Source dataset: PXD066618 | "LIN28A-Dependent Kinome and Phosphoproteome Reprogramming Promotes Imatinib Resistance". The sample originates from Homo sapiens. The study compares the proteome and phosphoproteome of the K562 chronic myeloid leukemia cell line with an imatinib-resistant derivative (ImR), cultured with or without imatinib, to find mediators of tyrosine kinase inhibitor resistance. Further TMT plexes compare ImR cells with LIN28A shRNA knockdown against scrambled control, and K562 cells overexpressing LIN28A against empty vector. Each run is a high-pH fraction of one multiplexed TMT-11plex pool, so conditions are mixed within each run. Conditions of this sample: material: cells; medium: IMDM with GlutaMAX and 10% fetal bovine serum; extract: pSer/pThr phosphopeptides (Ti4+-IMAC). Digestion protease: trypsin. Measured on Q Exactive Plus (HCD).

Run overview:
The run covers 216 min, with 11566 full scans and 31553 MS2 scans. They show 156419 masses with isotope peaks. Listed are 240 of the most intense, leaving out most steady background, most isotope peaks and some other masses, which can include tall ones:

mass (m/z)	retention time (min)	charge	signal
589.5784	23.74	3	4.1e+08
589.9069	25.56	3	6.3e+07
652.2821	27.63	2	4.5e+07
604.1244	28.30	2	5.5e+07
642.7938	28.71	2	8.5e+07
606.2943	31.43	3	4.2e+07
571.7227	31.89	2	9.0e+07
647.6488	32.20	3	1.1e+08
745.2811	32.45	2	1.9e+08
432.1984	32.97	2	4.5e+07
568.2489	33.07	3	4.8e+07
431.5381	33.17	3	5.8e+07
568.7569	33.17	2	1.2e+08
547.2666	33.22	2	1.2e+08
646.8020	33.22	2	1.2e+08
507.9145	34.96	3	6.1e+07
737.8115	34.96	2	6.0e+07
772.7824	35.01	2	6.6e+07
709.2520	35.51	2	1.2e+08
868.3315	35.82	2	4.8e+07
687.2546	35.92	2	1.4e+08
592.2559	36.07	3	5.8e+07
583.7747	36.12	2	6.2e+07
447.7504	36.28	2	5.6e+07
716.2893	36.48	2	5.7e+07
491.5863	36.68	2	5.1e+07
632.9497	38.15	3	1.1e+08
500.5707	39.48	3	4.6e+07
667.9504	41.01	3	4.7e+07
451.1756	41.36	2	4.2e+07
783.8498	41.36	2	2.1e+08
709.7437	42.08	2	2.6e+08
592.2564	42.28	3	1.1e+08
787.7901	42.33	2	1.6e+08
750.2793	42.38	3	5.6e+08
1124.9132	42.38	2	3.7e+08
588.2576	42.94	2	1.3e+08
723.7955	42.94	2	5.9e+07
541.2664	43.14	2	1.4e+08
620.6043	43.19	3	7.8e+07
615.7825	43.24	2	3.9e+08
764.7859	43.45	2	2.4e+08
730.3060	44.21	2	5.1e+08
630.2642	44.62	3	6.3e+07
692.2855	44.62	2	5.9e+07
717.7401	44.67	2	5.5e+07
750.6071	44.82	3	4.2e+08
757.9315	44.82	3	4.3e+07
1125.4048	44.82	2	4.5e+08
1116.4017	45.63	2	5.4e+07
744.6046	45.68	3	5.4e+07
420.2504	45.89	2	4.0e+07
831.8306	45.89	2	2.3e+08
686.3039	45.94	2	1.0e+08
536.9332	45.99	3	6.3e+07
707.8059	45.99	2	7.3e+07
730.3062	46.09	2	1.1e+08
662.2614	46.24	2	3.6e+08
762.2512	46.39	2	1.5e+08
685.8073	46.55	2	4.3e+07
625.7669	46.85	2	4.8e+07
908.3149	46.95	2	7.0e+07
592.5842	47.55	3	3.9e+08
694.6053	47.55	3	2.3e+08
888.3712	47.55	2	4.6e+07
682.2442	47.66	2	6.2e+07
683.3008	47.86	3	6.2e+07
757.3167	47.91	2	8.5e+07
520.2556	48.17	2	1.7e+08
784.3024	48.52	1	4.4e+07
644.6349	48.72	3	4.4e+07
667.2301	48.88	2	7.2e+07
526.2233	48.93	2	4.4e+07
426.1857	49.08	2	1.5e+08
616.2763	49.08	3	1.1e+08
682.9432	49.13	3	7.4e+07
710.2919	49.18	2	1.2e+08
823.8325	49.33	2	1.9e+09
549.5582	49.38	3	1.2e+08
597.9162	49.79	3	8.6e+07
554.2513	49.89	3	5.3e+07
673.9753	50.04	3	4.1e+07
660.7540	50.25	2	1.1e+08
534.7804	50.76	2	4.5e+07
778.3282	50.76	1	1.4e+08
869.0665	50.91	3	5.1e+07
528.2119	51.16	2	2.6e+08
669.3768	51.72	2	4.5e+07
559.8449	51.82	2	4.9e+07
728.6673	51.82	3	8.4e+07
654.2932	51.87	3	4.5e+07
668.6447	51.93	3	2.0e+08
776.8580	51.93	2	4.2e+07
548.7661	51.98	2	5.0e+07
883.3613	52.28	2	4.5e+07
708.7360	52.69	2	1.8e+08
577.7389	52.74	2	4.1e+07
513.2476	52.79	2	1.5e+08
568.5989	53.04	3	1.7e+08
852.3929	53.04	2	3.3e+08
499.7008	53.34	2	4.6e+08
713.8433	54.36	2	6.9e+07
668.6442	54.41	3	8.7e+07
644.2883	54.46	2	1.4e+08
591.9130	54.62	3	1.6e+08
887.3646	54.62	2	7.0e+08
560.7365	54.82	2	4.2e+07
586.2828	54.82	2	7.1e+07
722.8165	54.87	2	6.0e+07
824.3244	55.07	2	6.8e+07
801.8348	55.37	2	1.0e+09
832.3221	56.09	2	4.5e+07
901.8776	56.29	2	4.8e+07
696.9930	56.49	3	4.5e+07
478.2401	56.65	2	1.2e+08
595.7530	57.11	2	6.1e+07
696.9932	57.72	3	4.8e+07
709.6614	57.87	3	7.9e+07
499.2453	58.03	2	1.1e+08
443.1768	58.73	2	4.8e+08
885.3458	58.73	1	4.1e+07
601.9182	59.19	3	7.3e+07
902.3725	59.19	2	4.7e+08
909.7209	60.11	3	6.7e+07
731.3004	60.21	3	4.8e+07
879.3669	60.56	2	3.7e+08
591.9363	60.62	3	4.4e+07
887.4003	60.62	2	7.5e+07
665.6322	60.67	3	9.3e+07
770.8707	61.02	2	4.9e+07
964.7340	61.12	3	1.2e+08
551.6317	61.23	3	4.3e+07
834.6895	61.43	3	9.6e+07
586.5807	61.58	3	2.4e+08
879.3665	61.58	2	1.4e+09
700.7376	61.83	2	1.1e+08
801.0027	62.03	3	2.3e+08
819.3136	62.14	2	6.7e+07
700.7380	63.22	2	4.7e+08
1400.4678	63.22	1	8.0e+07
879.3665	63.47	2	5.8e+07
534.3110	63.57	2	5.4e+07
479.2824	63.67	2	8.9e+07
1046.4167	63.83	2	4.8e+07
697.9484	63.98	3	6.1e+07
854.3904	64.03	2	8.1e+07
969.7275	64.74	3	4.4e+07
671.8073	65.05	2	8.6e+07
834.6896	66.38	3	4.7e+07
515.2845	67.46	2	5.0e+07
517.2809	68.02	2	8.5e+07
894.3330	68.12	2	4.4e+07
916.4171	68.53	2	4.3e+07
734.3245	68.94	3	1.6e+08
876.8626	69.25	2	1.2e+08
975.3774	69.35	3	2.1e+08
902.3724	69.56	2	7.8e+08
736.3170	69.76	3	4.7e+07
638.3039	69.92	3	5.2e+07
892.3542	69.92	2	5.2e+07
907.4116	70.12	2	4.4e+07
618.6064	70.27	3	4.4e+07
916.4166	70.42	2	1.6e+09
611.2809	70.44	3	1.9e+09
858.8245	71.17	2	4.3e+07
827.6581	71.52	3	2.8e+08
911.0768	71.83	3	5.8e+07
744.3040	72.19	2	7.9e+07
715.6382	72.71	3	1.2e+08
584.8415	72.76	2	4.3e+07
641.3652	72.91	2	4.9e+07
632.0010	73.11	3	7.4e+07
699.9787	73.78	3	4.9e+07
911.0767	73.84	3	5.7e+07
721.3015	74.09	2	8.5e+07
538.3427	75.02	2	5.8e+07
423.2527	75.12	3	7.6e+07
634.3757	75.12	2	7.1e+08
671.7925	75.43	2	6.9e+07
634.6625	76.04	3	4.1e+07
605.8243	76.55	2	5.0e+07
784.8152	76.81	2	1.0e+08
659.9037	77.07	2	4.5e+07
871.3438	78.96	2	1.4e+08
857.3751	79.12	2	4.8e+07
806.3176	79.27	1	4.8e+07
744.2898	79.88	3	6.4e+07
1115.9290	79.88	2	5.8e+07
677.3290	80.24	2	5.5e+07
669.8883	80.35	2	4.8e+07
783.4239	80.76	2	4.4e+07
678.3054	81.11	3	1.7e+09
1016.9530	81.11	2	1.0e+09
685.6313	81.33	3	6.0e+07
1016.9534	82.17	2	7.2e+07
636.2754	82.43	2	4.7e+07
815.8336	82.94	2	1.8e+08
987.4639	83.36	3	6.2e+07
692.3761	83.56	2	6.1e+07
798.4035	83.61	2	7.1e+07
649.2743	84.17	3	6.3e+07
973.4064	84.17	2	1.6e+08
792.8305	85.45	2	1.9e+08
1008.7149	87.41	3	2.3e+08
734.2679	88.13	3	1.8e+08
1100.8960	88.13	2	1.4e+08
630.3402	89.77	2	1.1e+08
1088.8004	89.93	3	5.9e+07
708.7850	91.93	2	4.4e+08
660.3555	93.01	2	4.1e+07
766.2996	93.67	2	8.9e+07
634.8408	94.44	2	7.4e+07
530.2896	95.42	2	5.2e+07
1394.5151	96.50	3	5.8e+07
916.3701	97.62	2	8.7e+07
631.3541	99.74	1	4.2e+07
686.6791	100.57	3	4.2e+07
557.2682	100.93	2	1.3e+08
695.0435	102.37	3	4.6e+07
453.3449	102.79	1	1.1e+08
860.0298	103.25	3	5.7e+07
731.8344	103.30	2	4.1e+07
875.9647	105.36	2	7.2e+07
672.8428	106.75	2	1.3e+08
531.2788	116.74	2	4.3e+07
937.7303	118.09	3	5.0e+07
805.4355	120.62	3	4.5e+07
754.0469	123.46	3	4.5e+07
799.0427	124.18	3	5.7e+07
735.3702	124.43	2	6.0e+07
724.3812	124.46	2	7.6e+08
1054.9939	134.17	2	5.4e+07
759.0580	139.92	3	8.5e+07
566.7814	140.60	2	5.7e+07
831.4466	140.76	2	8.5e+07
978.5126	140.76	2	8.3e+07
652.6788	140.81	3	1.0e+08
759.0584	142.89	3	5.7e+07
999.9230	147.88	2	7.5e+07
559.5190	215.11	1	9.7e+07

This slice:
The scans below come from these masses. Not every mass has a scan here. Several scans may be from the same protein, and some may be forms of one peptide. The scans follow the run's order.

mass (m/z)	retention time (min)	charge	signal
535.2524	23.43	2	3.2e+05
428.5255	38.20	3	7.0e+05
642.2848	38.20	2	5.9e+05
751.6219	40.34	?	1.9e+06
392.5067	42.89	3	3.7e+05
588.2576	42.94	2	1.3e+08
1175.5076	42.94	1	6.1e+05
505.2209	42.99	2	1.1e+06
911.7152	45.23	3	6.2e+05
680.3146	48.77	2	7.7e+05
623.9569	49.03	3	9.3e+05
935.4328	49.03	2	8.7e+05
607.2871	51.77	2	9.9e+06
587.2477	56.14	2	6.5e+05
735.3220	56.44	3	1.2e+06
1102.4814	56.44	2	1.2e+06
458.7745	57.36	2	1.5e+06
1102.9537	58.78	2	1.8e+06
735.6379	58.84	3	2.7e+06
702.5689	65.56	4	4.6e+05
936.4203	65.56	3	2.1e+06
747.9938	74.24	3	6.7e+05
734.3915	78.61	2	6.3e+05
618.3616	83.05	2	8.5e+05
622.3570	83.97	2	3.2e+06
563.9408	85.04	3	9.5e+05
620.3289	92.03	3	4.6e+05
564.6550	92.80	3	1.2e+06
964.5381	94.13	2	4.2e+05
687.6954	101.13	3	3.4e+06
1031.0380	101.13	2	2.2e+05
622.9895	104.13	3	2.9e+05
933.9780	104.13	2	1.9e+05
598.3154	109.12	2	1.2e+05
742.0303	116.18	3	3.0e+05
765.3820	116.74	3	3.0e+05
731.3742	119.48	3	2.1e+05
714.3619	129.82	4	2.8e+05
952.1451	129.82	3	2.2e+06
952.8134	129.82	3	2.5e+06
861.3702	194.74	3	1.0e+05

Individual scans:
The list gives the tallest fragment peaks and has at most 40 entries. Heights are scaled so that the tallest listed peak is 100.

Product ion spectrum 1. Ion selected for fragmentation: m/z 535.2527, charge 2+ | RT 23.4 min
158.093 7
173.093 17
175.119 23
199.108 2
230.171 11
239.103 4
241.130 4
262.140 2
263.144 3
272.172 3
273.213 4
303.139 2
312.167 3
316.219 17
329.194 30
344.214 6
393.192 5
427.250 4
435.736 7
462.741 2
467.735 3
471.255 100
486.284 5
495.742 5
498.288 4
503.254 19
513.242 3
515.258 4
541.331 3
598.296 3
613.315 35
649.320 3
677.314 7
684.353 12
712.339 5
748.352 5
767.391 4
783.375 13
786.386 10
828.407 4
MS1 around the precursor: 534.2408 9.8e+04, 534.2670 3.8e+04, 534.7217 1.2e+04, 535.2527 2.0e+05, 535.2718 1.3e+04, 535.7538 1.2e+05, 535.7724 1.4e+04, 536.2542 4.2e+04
Top hit: [+229.1629]-NM[+15.9949]ADAM[+15.9949]R 99%
Labelled peaks:
y1-NH3: 158.093
y1: 175.119
tag ion: 230.171
a1: 316.219
y3-CH4SO: 329.194
b1: 344.214
y3: 393.192
b2-CH4SO: 427.250
b3-CH4SO: 498.288
precursor-CH4SO++: 503.254
y5-CH4SO: 515.258
b4-CH4SO: 613.315
a4: 649.320
b4: 677.314
b5-CH4SO: 684.353
b5: 748.352

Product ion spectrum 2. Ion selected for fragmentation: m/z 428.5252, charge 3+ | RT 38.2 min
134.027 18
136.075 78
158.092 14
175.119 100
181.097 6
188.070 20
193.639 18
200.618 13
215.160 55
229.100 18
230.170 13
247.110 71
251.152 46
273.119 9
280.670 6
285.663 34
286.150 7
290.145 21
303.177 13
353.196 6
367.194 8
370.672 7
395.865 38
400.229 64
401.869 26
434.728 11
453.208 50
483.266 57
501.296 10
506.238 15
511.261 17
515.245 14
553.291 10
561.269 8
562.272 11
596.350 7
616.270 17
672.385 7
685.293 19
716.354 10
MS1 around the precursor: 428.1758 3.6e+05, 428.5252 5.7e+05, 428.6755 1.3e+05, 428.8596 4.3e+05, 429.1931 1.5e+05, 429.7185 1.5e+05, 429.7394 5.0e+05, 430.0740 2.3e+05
Top hit: [+229.1629]-RDS[+79.9663]YYDR 99%
Labelled peaks:
imm Y: 136.075
y1-NH3: 158.092
y1: 175.119
b1++: 193.639
tag ion: 230.170
b2++: 251.152
y2-NH3: 273.119
b3-H3PO4++: 285.663
y2: 290.145
b4-H3PO4++: 367.194
precursor-H3PO4+++: 395.865
y3: 453.208
b2: 501.296
b6-H3PO4++: 506.238
y4: 616.270
y5-H3PO4: 685.293

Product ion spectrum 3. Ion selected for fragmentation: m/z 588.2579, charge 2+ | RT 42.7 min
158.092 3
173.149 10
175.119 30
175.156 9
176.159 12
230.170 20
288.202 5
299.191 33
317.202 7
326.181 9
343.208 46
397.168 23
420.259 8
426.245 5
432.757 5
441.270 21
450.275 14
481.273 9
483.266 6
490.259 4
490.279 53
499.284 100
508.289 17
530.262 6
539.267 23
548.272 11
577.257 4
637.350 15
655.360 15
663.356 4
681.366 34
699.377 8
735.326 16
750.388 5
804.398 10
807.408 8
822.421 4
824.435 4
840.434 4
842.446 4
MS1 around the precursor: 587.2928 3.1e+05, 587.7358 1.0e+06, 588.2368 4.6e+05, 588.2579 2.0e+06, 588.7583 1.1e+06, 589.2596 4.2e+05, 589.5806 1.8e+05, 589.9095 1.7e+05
Top hit: [+229.1629]-S[+79.9663]PTGT[+79.9663]PAR 98%
Labelled peaks:
y1-NH3: 158.092
y1: 175.119
tag ion: 230.170
y3-NH3: 326.181
y3: 343.208
b1: 397.168
y4-H3PO4: 426.245
y5-H3PO4: 483.266
precursor-H3PO4++: 539.267
b3-H2O: 577.257
y7-H3PO4: 681.366
b5-H3PO4: 735.326

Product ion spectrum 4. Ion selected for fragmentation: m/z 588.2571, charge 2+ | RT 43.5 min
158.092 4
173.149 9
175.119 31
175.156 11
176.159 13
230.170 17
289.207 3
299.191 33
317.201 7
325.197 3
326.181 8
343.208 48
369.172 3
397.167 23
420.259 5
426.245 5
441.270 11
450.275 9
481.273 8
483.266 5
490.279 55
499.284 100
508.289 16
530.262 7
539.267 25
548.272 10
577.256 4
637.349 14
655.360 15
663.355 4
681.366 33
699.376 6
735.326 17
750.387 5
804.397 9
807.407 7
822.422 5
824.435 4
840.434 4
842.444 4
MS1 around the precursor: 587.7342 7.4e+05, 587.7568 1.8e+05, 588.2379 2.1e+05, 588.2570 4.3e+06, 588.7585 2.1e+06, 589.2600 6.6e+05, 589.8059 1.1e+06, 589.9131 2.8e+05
The same precursor as scan 3. The peaks in common include that scan's b1, y1 and y3.
Top hit: [+229.1629]-S[+79.9663]PTGT[+79.9663]PAR 98%
Labelled peaks:
y1-NH3: 158.092
y1: 175.119
tag ion: 230.170
y3-H2O: 325.197
y3-NH3: 326.181
y3: 343.208
a1: 369.172
b1: 397.167
y4-H3PO4: 426.245
y5-H3PO4: 483.266
precursor-H3PO4++: 539.267
b3-H2O: 577.256
y7-H3PO4: 681.366
b5-H3PO4: 735.326

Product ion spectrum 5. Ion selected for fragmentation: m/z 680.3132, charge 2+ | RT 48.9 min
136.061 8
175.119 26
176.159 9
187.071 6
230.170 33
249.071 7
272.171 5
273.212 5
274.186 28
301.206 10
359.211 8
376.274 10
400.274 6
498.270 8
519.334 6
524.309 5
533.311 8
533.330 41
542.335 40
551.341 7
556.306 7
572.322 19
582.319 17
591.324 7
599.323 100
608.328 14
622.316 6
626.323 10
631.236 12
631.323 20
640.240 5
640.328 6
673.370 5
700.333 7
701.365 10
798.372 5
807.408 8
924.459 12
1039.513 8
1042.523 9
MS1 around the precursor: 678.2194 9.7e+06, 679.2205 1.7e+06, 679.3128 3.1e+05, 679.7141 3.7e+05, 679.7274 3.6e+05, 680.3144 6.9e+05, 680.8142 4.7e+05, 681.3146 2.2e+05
Top hit: [+229.1629]-AVGDEM[+15.9949]GT[+79.9663]VR 99%
Labelled peaks:
y1: 175.119
tag ion: 230.170
a1: 273.212
y2: 274.186
b1: 301.206
b2: 400.274
b4: 572.322
precursor-H3PO4++: 631.323
a5: 673.370
b5: 701.365

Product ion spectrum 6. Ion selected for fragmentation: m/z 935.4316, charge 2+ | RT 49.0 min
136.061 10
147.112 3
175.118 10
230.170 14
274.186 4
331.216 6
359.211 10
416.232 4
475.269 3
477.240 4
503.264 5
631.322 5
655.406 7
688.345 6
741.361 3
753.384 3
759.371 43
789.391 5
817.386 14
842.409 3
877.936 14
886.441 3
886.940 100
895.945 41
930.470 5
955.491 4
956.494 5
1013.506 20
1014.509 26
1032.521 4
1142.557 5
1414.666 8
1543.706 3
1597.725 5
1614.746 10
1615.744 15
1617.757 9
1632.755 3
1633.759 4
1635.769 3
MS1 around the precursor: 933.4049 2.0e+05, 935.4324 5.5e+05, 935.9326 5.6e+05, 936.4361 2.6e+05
Top hit: [+229.1629]-EGSQGELT[+79.9663]PANSQSR 99%
Labelled peaks:
y1: 175.118
tag ion: 230.170
a1: 331.216
b1: 359.211
b2: 416.232
a3: 475.269
y4: 477.240
b3: 503.264
b4: 631.322
b5: 688.345
y7-H2O: 741.361
y7: 759.371
a6: 789.391
b6: 817.386
y8-H3PO4: 842.409
precursor-H3PO4++: 886.441
b7: 930.470
y9-H3PO4: 955.491
y9-H3PO4 isotope: 956.494
b8-H3PO4: 1013.506

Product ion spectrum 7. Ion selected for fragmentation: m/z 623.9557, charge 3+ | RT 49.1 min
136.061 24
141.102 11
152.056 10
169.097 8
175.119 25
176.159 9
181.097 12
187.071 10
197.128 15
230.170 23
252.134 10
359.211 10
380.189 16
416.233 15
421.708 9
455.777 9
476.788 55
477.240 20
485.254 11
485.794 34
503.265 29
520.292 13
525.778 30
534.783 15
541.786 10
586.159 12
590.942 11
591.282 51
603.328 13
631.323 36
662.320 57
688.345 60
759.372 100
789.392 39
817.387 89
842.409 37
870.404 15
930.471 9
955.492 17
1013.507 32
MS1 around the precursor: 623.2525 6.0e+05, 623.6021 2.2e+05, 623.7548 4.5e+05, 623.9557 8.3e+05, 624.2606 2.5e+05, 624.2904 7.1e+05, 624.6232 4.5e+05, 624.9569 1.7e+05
The same neutral mass as scan 6, at another charge and at about the same time. The peaks in common include scan 6's b3, b4, b5, b6, b7, y1, y4 and y7.
Top hit: [+229.1629]-EGSQGELT[+79.9663]PANSQSR 99%
Labelled peaks:
int PA-CO: 141.102
int PA: 169.097
y1: 175.119
int GE: 187.071
tag ion: 230.170
b1: 359.211
y7++: 380.189
b2: 416.233
y8-H3PO4++: 421.708
y4: 477.240
b3-H2O: 485.254
b3: 503.265
y5: 591.282
a4: 603.328
b4: 631.323
y6: 662.320
b5: 688.345
y7: 759.372
a6: 789.392
b6: 817.387
y8-H3PO4: 842.409
b7: 930.471
y9-H3PO4: 955.492
b8-H3PO4: 1013.507

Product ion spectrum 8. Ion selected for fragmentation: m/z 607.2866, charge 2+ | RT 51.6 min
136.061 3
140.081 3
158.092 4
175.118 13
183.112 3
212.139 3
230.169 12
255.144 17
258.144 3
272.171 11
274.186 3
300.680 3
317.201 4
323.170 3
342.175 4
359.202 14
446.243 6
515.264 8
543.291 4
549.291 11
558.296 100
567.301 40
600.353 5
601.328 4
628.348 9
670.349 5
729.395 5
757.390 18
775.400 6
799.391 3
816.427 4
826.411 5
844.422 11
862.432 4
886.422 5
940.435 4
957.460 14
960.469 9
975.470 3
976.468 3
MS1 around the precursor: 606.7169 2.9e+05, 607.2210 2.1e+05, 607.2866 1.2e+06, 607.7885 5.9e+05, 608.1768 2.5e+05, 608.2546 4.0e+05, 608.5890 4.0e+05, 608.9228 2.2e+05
Top hit: [+229.1629]-SES[+79.9663]LESPR 99%
Labelled peaks:
y1-NH3: 158.092
y1: 175.118
tag ion: 230.169
y2-NH3: 255.144
y2: 272.171
b1: 317.201
y3-NH3: 342.175
y3: 359.202
b2: 446.243
b3-H3PO4: 515.264
precursor-H3PO4++: 558.296
y5: 601.328
b4-H3PO4: 628.348
y6-H3PO4: 670.349
b5-H3PO4: 757.390
y7-H3PO4: 799.391
b6-H3PO4: 844.422

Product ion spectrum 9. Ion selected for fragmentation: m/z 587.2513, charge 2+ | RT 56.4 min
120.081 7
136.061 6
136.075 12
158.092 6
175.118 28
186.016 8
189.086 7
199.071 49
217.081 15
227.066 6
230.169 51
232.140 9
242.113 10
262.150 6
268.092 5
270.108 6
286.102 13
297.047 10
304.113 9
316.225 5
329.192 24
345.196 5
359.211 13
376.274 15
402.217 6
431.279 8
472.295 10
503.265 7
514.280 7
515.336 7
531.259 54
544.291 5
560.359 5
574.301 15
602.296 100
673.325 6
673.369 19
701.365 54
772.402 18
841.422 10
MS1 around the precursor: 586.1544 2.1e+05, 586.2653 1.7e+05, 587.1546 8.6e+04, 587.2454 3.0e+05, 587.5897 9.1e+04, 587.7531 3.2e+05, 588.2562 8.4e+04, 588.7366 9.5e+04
Top hit: [+229.1629]-DGEAVASES[+79.9663] 75%; alternatively [+229.1629]-DGEAVAS[+79.9663]ES 15%
Localization is not certain.
Labelled peaks for the first candidate:
y1: 186.016
y2-H3PO4: 217.081
tag ion: 230.169
y2-H2O: 297.047
y3-H3PO4: 304.113
b1: 345.196
b2: 402.217
a3: 503.265
b3: 531.259
a4: 574.301
b4: 602.296
a5: 673.369
b5: 701.365
b6: 772.402
b7-H2O: 841.422

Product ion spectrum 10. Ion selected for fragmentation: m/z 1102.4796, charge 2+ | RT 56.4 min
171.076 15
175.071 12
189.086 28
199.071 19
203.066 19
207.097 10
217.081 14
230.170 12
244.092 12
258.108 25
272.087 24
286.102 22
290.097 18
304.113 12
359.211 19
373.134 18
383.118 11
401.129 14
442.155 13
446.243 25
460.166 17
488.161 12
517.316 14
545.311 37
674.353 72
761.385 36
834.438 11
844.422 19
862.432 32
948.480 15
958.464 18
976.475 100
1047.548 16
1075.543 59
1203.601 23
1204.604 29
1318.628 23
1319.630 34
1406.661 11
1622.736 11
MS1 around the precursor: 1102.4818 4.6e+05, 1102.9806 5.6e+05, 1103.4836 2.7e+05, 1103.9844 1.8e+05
Top hit: [+229.1629]-ESVESTNVQDSSESSDSTS 99%
Labelled peaks:
int SS: 175.071
y2-H2O: 189.086
int ES-H2O: 199.071
int DS: 203.066
y2: 207.097
int ES: 217.081
tag ion: 230.170
int QD: 244.092
int DSS-H2O: 272.087
int SSE-H2O: 286.102
int DSS: 290.097
int SSE: 304.113
b1: 359.211
b2: 446.243
a3: 517.316
b3: 545.311
b4: 674.353
b5: 761.385
a6: 834.438
b6-H2O: 844.422
b6: 862.432
a7: 948.480
b7-H2O: 958.464
b7: 976.475
a8: 1047.548
b8: 1075.543
b9: 1203.601
b9 isotope: 1204.604
b10: 1318.628
b10 isotope: 1319.630

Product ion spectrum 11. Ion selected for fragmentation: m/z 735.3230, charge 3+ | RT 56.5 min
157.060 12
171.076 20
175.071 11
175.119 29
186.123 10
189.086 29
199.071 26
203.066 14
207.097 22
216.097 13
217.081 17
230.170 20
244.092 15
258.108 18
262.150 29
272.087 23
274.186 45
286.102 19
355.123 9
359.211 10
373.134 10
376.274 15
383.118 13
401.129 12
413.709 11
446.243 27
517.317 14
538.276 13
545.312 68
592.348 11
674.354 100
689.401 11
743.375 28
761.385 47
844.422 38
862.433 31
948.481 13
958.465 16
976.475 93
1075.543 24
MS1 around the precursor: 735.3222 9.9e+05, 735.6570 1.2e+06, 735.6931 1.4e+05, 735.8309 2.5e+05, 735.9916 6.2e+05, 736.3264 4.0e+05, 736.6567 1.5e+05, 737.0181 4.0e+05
The same neutral mass as scan 10, at another charge and at about the same time. Recurring here: scan 10's b2, b3, b4, b5, b6, b7, b8 and y2.
Top hit: [+229.1629]-ESVESTNVQDSSESSDSTS 99%
Labelled peaks:
int SS-H2O: 157.060
int SS: 175.071
y2-H2O: 189.086
int ES-H2O: 199.071
int DS: 203.066
y2: 207.097
int TN: 216.097
int ES: 217.081
tag ion: 230.170
int QD: 244.092
b1: 359.211
b2: 446.243
a3: 517.317
b3: 545.312
b4: 674.354
b5-H2O: 743.375
b5: 761.385
b6-H2O: 844.422
b6: 862.433
a7: 948.481
b7-H2O: 958.465
b7: 976.475
b8: 1075.543

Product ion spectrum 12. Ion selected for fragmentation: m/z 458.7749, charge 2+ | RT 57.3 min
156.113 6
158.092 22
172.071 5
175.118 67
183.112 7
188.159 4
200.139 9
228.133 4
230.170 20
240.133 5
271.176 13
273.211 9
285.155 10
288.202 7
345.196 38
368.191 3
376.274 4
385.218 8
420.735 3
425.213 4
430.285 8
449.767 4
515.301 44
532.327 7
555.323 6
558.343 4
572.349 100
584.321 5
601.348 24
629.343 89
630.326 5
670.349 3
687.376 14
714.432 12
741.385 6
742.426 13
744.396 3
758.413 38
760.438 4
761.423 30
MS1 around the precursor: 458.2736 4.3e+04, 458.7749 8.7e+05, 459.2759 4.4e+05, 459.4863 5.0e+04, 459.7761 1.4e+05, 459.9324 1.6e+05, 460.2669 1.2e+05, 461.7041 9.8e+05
Top hit: [+229.1629]-DVAGGLR 40%
Labelled peaks:
y1-NH3: 158.092
y1: 175.118
int VAG: 228.133
tag ion: 230.170
y2-NH3: 271.176
int VAGG: 285.155
y2: 288.202
b1: 345.196
y4-NH3: 385.218
precursor-H2O++: 449.767
b3: 515.301
y6-NH3: 555.323
y6: 572.349
a5: 601.348
b5: 629.343
a6: 714.432
b6: 742.426

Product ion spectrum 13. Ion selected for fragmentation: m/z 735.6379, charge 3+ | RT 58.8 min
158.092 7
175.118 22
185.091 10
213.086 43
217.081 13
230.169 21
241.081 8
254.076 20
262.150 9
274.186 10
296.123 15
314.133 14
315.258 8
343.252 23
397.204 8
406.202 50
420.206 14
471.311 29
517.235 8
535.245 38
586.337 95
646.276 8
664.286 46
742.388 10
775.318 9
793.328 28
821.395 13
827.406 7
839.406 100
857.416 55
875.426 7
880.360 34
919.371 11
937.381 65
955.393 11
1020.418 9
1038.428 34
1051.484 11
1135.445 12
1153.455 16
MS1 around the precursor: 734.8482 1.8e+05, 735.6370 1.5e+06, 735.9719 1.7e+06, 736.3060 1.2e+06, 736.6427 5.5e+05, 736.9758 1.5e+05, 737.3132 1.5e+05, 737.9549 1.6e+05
Top hit: [+229.1629]-LQDSS[+79.9663]DPDTGSEEEGSSR 55%; alternatively [+229.1629]-LQDS[+79.9663]SDPDTGSEEEGSSR 45%
Localization is not certain.
Labelled peaks for the first candidate:
y1-NH3: 158.092
y1: 175.118
int DP-CO: 185.091
int DP: 213.086
int DT: 217.081
tag ion: 230.169
y2: 262.150
int PDT-H2O: 296.123
int PDT: 314.133
a1: 315.258
b1: 343.252
y4: 406.202
b2: 471.311
y5-H2O: 517.235
y5: 535.245
b3: 586.337
y6-H2O: 646.276
y6: 664.286
b5-H3PO4: 742.388
y7-H2O: 775.318
y7: 793.328
b6-H3PO4: 857.416
y8: 880.360
y9-H2O: 919.371
y9: 937.381
b6: 955.393
y10-H2O: 1020.418
y10: 1038.428
y11-H2O: 1135.445
y11: 1153.455

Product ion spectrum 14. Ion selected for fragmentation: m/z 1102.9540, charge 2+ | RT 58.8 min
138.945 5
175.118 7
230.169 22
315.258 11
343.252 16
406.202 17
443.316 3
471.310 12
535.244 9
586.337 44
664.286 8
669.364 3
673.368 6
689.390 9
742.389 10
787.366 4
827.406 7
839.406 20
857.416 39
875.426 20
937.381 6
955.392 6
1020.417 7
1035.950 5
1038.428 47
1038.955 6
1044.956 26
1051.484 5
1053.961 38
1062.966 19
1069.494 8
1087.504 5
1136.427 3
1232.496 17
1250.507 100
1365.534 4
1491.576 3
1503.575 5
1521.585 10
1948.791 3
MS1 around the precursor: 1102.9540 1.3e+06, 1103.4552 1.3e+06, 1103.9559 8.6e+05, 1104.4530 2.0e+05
Top hit: [+229.1629]-LQDSS[+79.9663]DPDTGSEEEGSSR 98%
Labelled peaks:
y1: 175.118
tag ion: 230.169
a1: 315.258
b1: 343.252
y4: 406.202
a2: 443.316
b2: 471.310
y5: 535.244
b3: 586.337
y6: 664.286
b4: 673.368
b5-H3PO4: 742.389
b6-H3PO4: 857.416
y9: 937.381
b6: 955.392
y10-H2O: 1020.417
y10: 1038.428
precursor-H3PO4++: 1053.961
b8-H3PO4: 1069.494
y11-NH3: 1136.427
y12-H2O: 1232.496
y12: 1250.507
y13: 1365.534
y15-H3PO4: 1521.585

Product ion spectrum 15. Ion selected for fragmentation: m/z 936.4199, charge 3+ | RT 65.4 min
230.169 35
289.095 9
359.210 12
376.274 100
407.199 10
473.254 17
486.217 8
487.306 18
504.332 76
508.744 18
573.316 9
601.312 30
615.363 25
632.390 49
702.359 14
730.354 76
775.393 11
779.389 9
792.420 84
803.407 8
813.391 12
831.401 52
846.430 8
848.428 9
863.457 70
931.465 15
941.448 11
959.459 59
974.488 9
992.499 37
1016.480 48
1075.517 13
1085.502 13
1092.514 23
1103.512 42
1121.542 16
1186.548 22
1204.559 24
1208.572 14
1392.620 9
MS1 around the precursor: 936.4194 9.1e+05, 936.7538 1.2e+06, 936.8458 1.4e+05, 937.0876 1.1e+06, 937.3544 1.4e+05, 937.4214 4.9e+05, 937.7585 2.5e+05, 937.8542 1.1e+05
Top hit: [+229.1629]-ENQETQGSTLS[+79.9663]DSEEAC[+57.0215]QQK[+229.1629] 95%; alternatively [+229.1629]-ENQETQGSTLSDS[+79.9663]EEAC[+57.0215]QQK[+229.1629] 5%
Localization is not certain.
Labelled peaks for the first candidate:
tag ion: 230.169
int C[+57.0215]Q: 289.095
b1: 359.210
y1: 376.274
b2: 473.254
y2-NH3: 487.306
y2: 504.332
a3: 573.316
b3: 601.312
y3-NH3: 615.363
y3: 632.390
a4: 702.359
b4: 730.354
y4-NH3: 775.393
y4: 792.420
a5: 803.407
b5-H2O: 813.391
b5: 831.401
y5-NH3: 846.430
y5: 863.457
a6: 931.465
b6-H2O: 941.448
b6: 959.459
y6-H2O: 974.488
y6: 992.499
b7: 1016.480
a8: 1075.517
b8-H2O: 1085.502
b8: 1103.512
y7: 1121.542
b9-H2O: 1186.548
b9: 1204.559
y8: 1208.572
y10-H3PO4: 1392.620

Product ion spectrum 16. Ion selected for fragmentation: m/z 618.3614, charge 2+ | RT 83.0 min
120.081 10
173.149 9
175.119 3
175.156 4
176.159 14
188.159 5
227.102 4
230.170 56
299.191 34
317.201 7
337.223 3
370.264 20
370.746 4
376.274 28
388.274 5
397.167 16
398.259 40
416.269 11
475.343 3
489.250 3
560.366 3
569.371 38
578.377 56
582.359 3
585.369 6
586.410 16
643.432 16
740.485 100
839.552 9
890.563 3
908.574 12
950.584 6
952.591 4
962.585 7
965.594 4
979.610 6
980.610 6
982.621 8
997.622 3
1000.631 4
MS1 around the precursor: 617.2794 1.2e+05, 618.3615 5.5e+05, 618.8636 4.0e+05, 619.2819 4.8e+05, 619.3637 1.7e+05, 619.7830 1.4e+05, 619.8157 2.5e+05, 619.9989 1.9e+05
Top hit: [+229.1629]-S[+79.9663]VPGPLK[+229.1629] 99%
Labelled peaks:
tag ion: 230.170
y5++: 370.746
y1: 376.274
b1: 397.167
b2-H3PO4: 398.259
precursor-H3PO4++: 569.371
y3: 586.410
y4: 643.432
y5: 740.485
y6: 839.552

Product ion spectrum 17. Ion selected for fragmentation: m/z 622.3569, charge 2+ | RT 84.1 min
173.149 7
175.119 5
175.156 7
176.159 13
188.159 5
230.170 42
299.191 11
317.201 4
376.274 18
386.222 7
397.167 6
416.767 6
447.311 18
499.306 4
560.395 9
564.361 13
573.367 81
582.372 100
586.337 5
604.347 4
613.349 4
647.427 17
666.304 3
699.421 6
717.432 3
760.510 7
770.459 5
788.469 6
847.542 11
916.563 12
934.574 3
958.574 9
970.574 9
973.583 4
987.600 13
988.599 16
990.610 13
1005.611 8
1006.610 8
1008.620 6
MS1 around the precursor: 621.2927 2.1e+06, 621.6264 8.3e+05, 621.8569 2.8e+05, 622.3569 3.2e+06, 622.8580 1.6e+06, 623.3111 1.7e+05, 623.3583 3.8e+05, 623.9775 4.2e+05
Top hit: [+229.1629]-S[+79.9663]SLSLAK[+229.1629] 95%
Labelled peaks:
tag ion: 230.170
y1: 376.274
b2-H3PO4: 386.222
b1: 397.167
y2: 447.311
b3-H3PO4: 499.306
y3: 560.395
precursor-H3PO4++: 573.367
b4-H3PO4: 586.337
precursor-H2O++: 613.349
y4: 647.427
b4-H2O: 666.304
b5-H3PO4: 699.421
y5: 760.510
b6-H3PO4: 770.459
y6: 847.542

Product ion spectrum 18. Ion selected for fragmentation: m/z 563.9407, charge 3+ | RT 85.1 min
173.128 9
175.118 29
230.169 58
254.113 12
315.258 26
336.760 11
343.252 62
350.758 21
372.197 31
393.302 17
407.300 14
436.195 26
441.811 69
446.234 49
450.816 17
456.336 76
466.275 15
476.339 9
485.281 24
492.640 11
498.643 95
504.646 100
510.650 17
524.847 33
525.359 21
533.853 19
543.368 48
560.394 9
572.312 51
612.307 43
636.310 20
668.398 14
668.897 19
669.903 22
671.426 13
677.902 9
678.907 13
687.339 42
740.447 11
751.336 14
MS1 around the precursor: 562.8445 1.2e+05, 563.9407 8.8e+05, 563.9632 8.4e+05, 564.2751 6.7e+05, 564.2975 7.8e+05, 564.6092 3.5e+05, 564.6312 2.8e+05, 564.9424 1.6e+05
Top hit: [+229.1629]-ILSQS[+79.9663]TDSLNM[+15.9949]R 70%; alternatively [+229.1629]-ILSQST[+79.9663]DSLNM[+15.9949]R 30%
Localization is not certain.
Labelled peaks for the first candidate:
y1: 175.118
tag ion: 230.169
a1: 315.258
b1: 343.252
y3-CH4SO: 372.197
y3: 436.195
b2: 456.336
y4-CH4SO: 485.281
b3-H2O: 525.359
b3: 543.368
y5-CH4SO: 572.312
y5: 636.310
b4: 671.426
y6-CH4SO: 687.339
b5-H3PO4: 740.447
y6: 751.336

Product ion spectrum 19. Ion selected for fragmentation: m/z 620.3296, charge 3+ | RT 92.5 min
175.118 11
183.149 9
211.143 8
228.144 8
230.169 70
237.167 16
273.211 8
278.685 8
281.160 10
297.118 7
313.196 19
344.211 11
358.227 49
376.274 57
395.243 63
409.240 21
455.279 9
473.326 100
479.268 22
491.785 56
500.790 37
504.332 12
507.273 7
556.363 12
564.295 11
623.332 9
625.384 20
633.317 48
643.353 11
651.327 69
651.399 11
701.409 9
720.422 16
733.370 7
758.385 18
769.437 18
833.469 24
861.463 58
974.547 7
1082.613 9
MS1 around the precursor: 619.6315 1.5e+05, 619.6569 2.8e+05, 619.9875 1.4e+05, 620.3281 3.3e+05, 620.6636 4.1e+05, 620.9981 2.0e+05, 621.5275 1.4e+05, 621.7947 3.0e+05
Top hit: [+229.1629]-NYGSPLISGST[+79.9663]PK[+229.1629] 85%; alternatively [+229.1629]-NYGSPLISGS[+79.9663]TPK[+229.1629] 5%; alternatively [+229.1629]-NYGSPLIS[+79.9663]GSTPK[+229.1629] 5%
Localization is not certain.
Labelled peaks for the first candidate:
int PL-CO: 183.149
int PL: 211.143
tag ion: 230.169
y2++: 237.167
y3-H3PO4++: 278.685
b1: 344.211
y1: 376.274
y2: 473.326
b2: 507.273
y3-H3PO4: 556.363
b3: 564.295
a4: 623.332
b4-H2O: 633.317
b4: 651.327
y12++: 758.385
a6: 833.469
b6: 861.463
b7: 974.547

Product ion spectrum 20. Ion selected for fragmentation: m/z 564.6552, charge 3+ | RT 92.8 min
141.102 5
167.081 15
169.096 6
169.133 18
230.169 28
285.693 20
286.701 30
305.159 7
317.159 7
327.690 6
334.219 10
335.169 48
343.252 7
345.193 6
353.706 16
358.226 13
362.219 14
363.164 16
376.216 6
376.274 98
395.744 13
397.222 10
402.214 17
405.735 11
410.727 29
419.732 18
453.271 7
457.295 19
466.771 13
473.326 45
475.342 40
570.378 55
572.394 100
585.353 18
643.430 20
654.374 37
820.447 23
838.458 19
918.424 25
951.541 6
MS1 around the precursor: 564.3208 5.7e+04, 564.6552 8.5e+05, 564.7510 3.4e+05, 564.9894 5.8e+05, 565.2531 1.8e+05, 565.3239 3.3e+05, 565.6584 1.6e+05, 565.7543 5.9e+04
Top hit: [+229.1629]-LNQS[+79.9663]PSLAPVK[+229.1629] 99%
Labelled peaks:
int AP-CO: 141.102
int AP: 169.096
tag ion: 230.169
y3++: 286.701
b1: 343.252
y1: 376.274
b2: 457.295
y2: 475.342
y3: 572.394
b3: 585.353
y4: 643.430
b4-H3PO4: 654.374
b6-H3PO4: 838.458
b6-H2O: 918.424
b7-H3PO4: 951.541

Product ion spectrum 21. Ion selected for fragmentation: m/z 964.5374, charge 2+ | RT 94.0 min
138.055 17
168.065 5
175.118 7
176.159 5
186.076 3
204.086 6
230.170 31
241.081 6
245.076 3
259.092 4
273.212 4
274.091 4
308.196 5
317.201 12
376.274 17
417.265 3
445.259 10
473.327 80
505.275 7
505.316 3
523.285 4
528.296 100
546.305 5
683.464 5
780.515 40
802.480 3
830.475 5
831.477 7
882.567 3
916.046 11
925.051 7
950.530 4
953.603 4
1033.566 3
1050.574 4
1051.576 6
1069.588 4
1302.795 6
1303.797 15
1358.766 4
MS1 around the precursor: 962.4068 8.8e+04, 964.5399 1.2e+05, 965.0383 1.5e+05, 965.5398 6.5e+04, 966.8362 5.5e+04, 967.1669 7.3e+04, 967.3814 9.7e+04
Top hit: [+229.1629]-SQT[+79.9663]PPGVATPPIPK[+229.1629] 60%; alternatively [+229.1629]-SQTPPGVAT[+79.9663]PPIPK[+229.1629] 35%
Localization is not certain.
Labelled peaks for the first candidate:
tag ion: 230.170
int PPI: 308.196
b1: 317.201
y1: 376.274
a2: 417.265
b2: 445.259
y2: 473.327
int PPGVAT: 523.285
b3-H3PO4: 528.296
y4: 683.464
y5: 780.515
b9-H3PO4: 1050.574
b9-H3PO4 isotope: 1051.576
y11: 1302.795

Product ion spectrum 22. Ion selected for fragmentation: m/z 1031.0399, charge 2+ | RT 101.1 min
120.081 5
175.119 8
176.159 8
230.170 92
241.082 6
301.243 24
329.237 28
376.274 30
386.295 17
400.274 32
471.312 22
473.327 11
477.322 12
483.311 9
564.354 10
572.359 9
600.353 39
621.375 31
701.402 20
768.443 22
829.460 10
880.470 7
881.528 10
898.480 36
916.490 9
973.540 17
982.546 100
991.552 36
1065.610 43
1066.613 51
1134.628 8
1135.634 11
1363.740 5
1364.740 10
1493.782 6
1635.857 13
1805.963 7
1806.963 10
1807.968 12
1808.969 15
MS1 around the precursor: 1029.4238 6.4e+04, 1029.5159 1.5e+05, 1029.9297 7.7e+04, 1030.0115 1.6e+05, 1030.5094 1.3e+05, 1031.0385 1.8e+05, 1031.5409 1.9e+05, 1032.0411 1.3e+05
Top hit: [+229.1629]-VAAETQS[+79.9663]PSLFGSTK[+229.1629] 95%
Labelled peaks:
imm F: 120.081
tag ion: 230.170
a1: 301.243
b1: 329.237
y1: 376.274
b2: 400.274
b3: 471.312
y2: 477.322
y3: 564.354
a4: 572.359
b4: 600.353
y4: 621.375
b5: 701.402
y5: 768.443
b6: 829.460
y6: 881.528
b7-H3PO4: 898.480
y8: 1065.610
y8 isotope: 1066.613
y9-H3PO4: 1134.628
y9-H3PO4 isotope: 1135.634
y11-H3PO4: 1363.740

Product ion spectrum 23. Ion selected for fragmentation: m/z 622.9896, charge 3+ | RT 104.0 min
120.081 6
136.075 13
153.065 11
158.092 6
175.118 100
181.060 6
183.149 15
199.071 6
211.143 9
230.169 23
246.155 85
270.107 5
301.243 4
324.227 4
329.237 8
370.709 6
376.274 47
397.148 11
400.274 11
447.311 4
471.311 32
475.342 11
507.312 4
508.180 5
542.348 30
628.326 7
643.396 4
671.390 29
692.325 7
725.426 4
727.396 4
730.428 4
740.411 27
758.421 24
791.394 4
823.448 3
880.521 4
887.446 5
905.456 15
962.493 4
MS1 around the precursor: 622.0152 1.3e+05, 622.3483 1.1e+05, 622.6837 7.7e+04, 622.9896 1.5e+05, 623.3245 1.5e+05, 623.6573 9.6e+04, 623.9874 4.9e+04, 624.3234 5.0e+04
Top hit: [+229.1629]-VAAAESM[+15.9949]PLLLEC[+47.9847]AR 90%
Labelled peaks:
y1-NH3: 158.092
y1: 175.118
int PL-CO: 183.149
int PL: 211.143
tag ion: 230.169
y2: 246.155
a1: 301.243
int PLL: 324.227
b1: 329.237
y3: 397.148
b2: 400.274
b3: 471.311
y4-H2O: 508.180
b4: 542.348
a5: 643.396
b5: 671.390
a6: 730.428
b6-H2O: 740.411
b6: 758.421
b7-H2O: 887.446
b7: 905.456
y8: 962.493

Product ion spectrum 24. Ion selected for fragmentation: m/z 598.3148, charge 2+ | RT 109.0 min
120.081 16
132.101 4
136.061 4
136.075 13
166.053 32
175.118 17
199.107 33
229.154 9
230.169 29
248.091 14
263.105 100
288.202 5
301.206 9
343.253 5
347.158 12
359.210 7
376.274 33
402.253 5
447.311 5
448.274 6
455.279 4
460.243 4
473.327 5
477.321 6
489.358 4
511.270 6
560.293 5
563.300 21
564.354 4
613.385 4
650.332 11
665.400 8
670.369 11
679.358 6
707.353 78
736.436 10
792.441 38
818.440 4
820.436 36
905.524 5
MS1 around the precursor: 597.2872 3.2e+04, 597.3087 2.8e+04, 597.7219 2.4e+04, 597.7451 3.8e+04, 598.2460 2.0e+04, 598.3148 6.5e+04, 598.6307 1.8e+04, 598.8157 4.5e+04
Top hit: [+229.1629]-AFDSGIIPM[+15.9949] 99%
Labelled peaks:
imm F: 120.081
y1: 166.053
y2-CH4SO: 199.107
tag ion: 230.169
y2: 263.105
b1: 301.206
b2: 448.274
b3: 563.300
b4: 650.332
a5: 679.358
b5: 707.353
a6: 792.441
b6: 820.436

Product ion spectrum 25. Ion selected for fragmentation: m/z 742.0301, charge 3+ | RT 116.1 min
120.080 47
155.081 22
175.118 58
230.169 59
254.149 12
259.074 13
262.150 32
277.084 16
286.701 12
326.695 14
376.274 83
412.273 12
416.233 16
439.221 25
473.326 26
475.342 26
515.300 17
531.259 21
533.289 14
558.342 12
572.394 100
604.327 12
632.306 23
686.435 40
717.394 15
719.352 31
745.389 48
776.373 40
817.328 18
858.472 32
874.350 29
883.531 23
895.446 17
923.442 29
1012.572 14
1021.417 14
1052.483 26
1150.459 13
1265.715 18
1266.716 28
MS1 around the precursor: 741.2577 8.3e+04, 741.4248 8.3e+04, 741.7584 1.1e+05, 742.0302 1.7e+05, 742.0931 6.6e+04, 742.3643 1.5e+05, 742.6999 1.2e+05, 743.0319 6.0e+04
Top hit: [+229.1629]-SFS[+79.9663]ADGFEM[+15.9949]LQNPVK[+229.1629] 75%; alternatively [+229.1629]-S[+79.9663]FSADGFEM[+15.9949]LQNPVK[+229.1629] 20%
Localization is not certain.
Labelled peaks for the first candidate:
imm F: 120.080
tag ion: 230.169
int EM[+15.9949]-H2O: 259.074
int EM[+15.9949]: 277.084
y3++: 286.701
y1: 376.274
y2: 475.342
b3-H3PO4: 533.289
y3: 572.394
b4-H3PO4: 604.327
y4: 686.435
b5-H3PO4: 719.352
b6-H3PO4: 776.373
b5: 817.328
b6: 874.350
b7-H3PO4: 923.442
b7: 1021.417
b8-H3PO4: 1052.483
b8: 1150.459

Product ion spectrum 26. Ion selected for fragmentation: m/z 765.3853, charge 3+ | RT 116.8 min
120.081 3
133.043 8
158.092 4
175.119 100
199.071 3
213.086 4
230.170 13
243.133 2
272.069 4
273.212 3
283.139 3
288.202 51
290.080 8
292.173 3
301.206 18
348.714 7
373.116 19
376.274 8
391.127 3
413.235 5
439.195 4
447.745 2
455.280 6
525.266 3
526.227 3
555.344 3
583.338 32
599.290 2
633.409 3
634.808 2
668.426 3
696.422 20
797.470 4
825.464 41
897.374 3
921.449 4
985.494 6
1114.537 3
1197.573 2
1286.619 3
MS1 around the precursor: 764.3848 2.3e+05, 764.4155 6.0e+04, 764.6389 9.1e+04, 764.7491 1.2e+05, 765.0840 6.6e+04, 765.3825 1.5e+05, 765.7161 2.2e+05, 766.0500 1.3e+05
Top hit: [+229.1629]-APGQLEC[+57.0215]ETAIAALNSC[+47.9847]LR 90%
Labelled peaks:
imm C(cam): 133.043
y1-NH3: 158.092
y1: 175.119
tag ion: 230.170
int LE: 243.133
int EC[+57.0215]-H2O: 272.069
a1: 273.212
int PGQ: 283.139
y2: 288.202
int EC[+57.0215]: 290.080
b1: 301.206
int C[+57.0215]ET-H2O: 373.116
int C[+57.0215]ET: 391.127
y3: 439.195
b3: 455.280
int PGQLE: 525.266
y4: 526.227
a4: 555.344
b4: 583.338
a5: 668.426
b5: 696.422
a6: 797.470
b6: 825.464
b7: 985.494
b8: 1114.537
b9-H2O: 1197.573
b10: 1286.619

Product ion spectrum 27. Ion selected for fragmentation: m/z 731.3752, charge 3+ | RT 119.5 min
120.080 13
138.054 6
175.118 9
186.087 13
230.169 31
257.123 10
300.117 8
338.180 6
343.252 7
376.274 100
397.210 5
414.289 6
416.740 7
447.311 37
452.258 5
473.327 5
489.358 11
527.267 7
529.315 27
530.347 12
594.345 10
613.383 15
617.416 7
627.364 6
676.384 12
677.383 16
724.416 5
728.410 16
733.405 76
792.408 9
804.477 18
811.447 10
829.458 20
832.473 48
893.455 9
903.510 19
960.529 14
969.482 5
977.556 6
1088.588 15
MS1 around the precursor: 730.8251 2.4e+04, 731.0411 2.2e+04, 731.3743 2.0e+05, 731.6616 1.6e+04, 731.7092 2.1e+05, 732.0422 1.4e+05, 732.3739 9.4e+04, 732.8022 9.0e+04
Top hit: [+229.1629]-LADFGVAGQLTDT[+79.9663]M[+15.9949]AK[+229.1629] 95%
Labelled peaks:
imm F: 120.080
int GQ: 186.087
tag ion: 230.169
int AGQ: 257.123
b1: 343.252
y1: 376.274
b2: 414.289
y2: 447.311
b3: 529.315
y3-CH4SO: 530.347
y3: 594.345
b4: 676.384
y4-H3PO4: 677.383
b5: 733.405
y5-H3PO4: 792.408
a6: 804.477
b6: 832.473
y6-H3PO4: 893.455
b7: 903.510
b8: 960.529
b9: 1088.588

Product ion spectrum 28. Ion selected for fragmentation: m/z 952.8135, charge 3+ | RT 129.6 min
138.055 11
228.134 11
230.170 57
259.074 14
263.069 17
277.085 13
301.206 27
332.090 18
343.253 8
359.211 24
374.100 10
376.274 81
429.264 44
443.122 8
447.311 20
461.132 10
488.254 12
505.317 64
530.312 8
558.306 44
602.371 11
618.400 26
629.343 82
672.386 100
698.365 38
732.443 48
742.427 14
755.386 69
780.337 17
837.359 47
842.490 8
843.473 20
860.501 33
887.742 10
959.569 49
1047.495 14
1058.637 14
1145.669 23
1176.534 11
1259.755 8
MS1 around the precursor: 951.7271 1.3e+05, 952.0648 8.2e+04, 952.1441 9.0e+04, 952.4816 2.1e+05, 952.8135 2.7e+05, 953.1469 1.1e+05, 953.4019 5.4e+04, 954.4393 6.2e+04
Top hit: [+229.1629]-QEAC[+57.0215]GPLEMDS[+79.9663]ALSVVQNLEK[+229.1629] 85%
Labelled peaks:
tag ion: 230.170
y1: 376.274
y2: 505.317
a3: 530.312
b3: 558.306
y3: 618.400
y4: 732.443
y5-H2O: 842.490
y5-NH3: 843.473
y5: 860.501
y6: 959.569
y7: 1058.637
y8: 1145.669

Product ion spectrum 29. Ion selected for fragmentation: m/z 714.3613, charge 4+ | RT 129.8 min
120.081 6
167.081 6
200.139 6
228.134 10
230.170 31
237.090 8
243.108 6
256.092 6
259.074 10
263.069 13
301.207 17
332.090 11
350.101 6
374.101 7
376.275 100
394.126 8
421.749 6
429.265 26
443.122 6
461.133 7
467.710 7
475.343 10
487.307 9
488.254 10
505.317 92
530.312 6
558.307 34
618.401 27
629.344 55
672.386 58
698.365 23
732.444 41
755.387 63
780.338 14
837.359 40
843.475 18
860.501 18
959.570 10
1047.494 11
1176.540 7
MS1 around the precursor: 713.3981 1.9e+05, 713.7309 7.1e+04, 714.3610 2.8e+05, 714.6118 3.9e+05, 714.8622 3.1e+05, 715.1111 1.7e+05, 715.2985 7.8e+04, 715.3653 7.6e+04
Against scan 28, the neutral mass is about 2.00 Da lighter. Recurring here: that scan's y1, y2, y3, y4, y5 and y6.
Top hit: [+229.1629]-AQEAC[+47.9847]GPLEM[+15.9949]DSALSVVQNLEK[+229.1629] 90%
Labelled peaks:
int VQ-CO: 200.139
int VQ: 228.134
tag ion: 230.170
int QN: 243.108
int M[+15.9949]D: 263.069
b1: 301.207
int M[+15.9949]DS-H2O: 332.090
int M[+15.9949]DS: 350.101
y1: 376.275
y5-H2O++: 421.749
b2: 429.265
y2-H2O: 487.307
y2: 505.317
a3: 530.312
b3: 558.307
y3: 618.401
b4: 629.344
y4: 732.444
b5: 780.338
b6: 837.359
y5-NH3: 843.475
y5: 860.501
y6: 959.570
b8: 1047.494
b9: 1176.540

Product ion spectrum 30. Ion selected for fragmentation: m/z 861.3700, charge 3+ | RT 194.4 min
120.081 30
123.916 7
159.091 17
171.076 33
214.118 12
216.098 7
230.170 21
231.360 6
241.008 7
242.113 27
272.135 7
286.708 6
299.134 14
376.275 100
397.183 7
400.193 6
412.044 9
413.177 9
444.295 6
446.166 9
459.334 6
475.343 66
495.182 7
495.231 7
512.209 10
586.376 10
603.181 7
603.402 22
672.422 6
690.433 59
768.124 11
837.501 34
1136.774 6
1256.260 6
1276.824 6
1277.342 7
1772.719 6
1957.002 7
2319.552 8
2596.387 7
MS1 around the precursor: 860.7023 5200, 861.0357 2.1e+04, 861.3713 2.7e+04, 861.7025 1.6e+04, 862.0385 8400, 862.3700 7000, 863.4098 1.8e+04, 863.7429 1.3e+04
Top hit: not identified

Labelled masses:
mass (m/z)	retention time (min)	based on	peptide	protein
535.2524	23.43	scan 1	[+229.1629]-NM[+15.9949]ADAM[+15.9949]R	ACLY
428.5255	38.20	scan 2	[+229.1629]-RDS[+79.9663]YYDR	TRA2A
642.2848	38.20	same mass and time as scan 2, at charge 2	[+229.1629]-RDS[+79.9663]YYDR	TRA2A
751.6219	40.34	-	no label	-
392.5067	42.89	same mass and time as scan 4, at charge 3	[+229.1629]-S[+79.9663]PTGT[+79.9663]PAR	TRA2A
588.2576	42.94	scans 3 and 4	[+229.1629]-S[+79.9663]PTGT[+79.9663]PAR	TRA2A
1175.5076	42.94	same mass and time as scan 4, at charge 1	[+229.1629]-S[+79.9663]PTGT[+79.9663]PAR	TRA2A
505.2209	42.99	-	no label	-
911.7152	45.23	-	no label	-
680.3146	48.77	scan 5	[+229.1629]-AVGDEM[+15.9949]GT[+79.9663]VR	STK4
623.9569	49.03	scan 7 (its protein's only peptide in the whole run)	[+229.1629]-EGSQGELT[+79.9663]PANSQSR	GPS1 (rests on one peptide)
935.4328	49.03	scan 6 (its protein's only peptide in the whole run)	[+229.1629]-EGSQGELT[+79.9663]PANSQSR	GPS1 (rests on one peptide)
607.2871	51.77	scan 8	[+229.1629]-SES[+79.9663]LESPR	ARHGEF2
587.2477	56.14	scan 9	[+229.1629]-DGEAVASES[+79.9663] (site uncertain)	ARHGEF2
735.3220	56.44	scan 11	[+229.1629]-ESVESTNVQDSSESSDSTS	NAA11
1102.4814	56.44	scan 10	[+229.1629]-ESVESTNVQDSSESSDSTS	NAA11
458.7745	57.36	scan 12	[+229.1629]-DVAGGLR (only a guess)	TLN1, if the peptide is right
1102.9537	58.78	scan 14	[+229.1629]-LQDSS[+79.9663]DPDTGSEEEGSSR	ARHGEF2
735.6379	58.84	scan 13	[+229.1629]-LQDSS[+79.9663]DPDTGSEEEGSSR (site uncertain)	ARHGEF2
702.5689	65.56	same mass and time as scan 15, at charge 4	[+229.1629]-ENQETQGSTLS[+79.9663]DSEEAC[+57.0215]QQK[+229.1629] (site uncertain)	NAA11
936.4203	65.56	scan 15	[+229.1629]-ENQETQGSTLS[+79.9663]DSEEAC[+57.0215]QQK[+229.1629] (site uncertain)	NAA11
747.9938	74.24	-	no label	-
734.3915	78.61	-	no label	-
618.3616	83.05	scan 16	[+229.1629]-S[+79.9663]VPGPLK[+229.1629]	STK4
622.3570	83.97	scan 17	[+229.1629]-S[+79.9663]SLSLAK[+229.1629]	ARHGEF2
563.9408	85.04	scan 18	[+229.1629]-ILSQS[+79.9663]TDSLNM[+15.9949]R (site uncertain)	ARHGEF2
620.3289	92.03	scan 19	[+229.1629]-NYGSPLISGST[+79.9663]PK[+229.1629] (site uncertain)	MED1
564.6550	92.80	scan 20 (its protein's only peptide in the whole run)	[+229.1629]-LNQS[+79.9663]PSLAPVK[+229.1629]	ADNP (rests on one peptide)
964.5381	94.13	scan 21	[+229.1629]-SQT[+79.9663]PPGVATPPIPK[+229.1629] (site uncertain)	MED1
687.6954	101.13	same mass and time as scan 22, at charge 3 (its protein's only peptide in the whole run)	[+229.1629]-VAAETQS[+79.9663]PSLFGSTK[+229.1629]	NUP50 (rests on one peptide)
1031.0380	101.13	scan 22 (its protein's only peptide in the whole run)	[+229.1629]-VAAETQS[+79.9663]PSLFGSTK[+229.1629]	NUP50 (rests on one peptide)
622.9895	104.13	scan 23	[+229.1629]-VAAAESM[+15.9949]PLLLEC[+47.9847]AR	IPO5
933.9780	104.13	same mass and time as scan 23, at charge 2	[+229.1629]-VAAAESM[+15.9949]PLLLEC[+47.9847]AR	IPO5
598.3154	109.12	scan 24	[+229.1629]-AFDSGIIPM[+15.9949]	ACLY
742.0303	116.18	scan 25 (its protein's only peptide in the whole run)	[+229.1629]-SFS[+79.9663]ADGFEM[+15.9949]LQNPVK[+229.1629] (site uncertain)	RESF1 (rests on one peptide)
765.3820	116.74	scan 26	[+229.1629]-APGQLEC[+57.0215]ETAIAALNSC[+47.9847]LR	TLN1
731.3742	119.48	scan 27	[+229.1629]-LADFGVAGQLTDT[+79.9663]M[+15.9949]AK[+229.1629]	STK4 (or a close relative)
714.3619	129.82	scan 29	[+229.1629]-AQEAC[+47.9847]GPLEM[+15.9949]DSALSVVQNLEK[+229.1629]	TLN1
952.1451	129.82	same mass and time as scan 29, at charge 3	[+229.1629]-AQEAC[+47.9847]GPLEM[+15.9949]DSALSVVQNLEK[+229.1629]	TLN1
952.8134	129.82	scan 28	[+229.1629]-QEAC[+57.0215]GPLEMDS[+79.9663]ALSVVQNLEK[+229.1629]	TLN1
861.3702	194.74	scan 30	no label	-

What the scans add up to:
- Scans 1 and 24: 2 peptides of ATP-citrate synthase (ACLY, P53396). These scans cover residues 555-561 and 949-957 of its 1101 residues.
- Scans 2, 3 and 4: 2 peptides of Transformer-2 protein homolog alpha (TRA2A, Q13595). These scans cover residues 20-27 and 234-240 of its 282 residues.
- Scans 5, 16 and 27: 3 peptides of Serine/threonine-protein kinase 4 (STK4, Q13043). These scans cover residues 165-180, 333-342 and 414-420 of its 487 residues. 1 of the peptides could also come from a close relative.
- Scans 8, 9, 13, 14, 17 and 18: 5 peptides of Rho guanine nucleotide exchange factor 2 (ARHGEF2, Q92974). These scans cover residues 142-148, 170-181, 643-650, 937-954 and 978-986 of its 986 residues.
- Scans 10, 11 and 15: 2 peptides of N-alpha-acetyltransferase 11 (NAA11, Q9BSU3). These scans cover residues 176-195 and 211-229 of its 229 residues.
- Scans 19 and 21: 2 peptides of Mediator of RNA polymerase II transcription subunit 1 (MED1, Q15648). These scans cover residues 1049-1062 and 1430-1442 of its 1581 residues.
- Scans 26, 28 and 29: 3 peptides of Talin-1 (TLN1, Q9Y490). These scans cover residues 1041-1062 and 1655-1673 of its 2541 residues. Scan 12 may belong here too.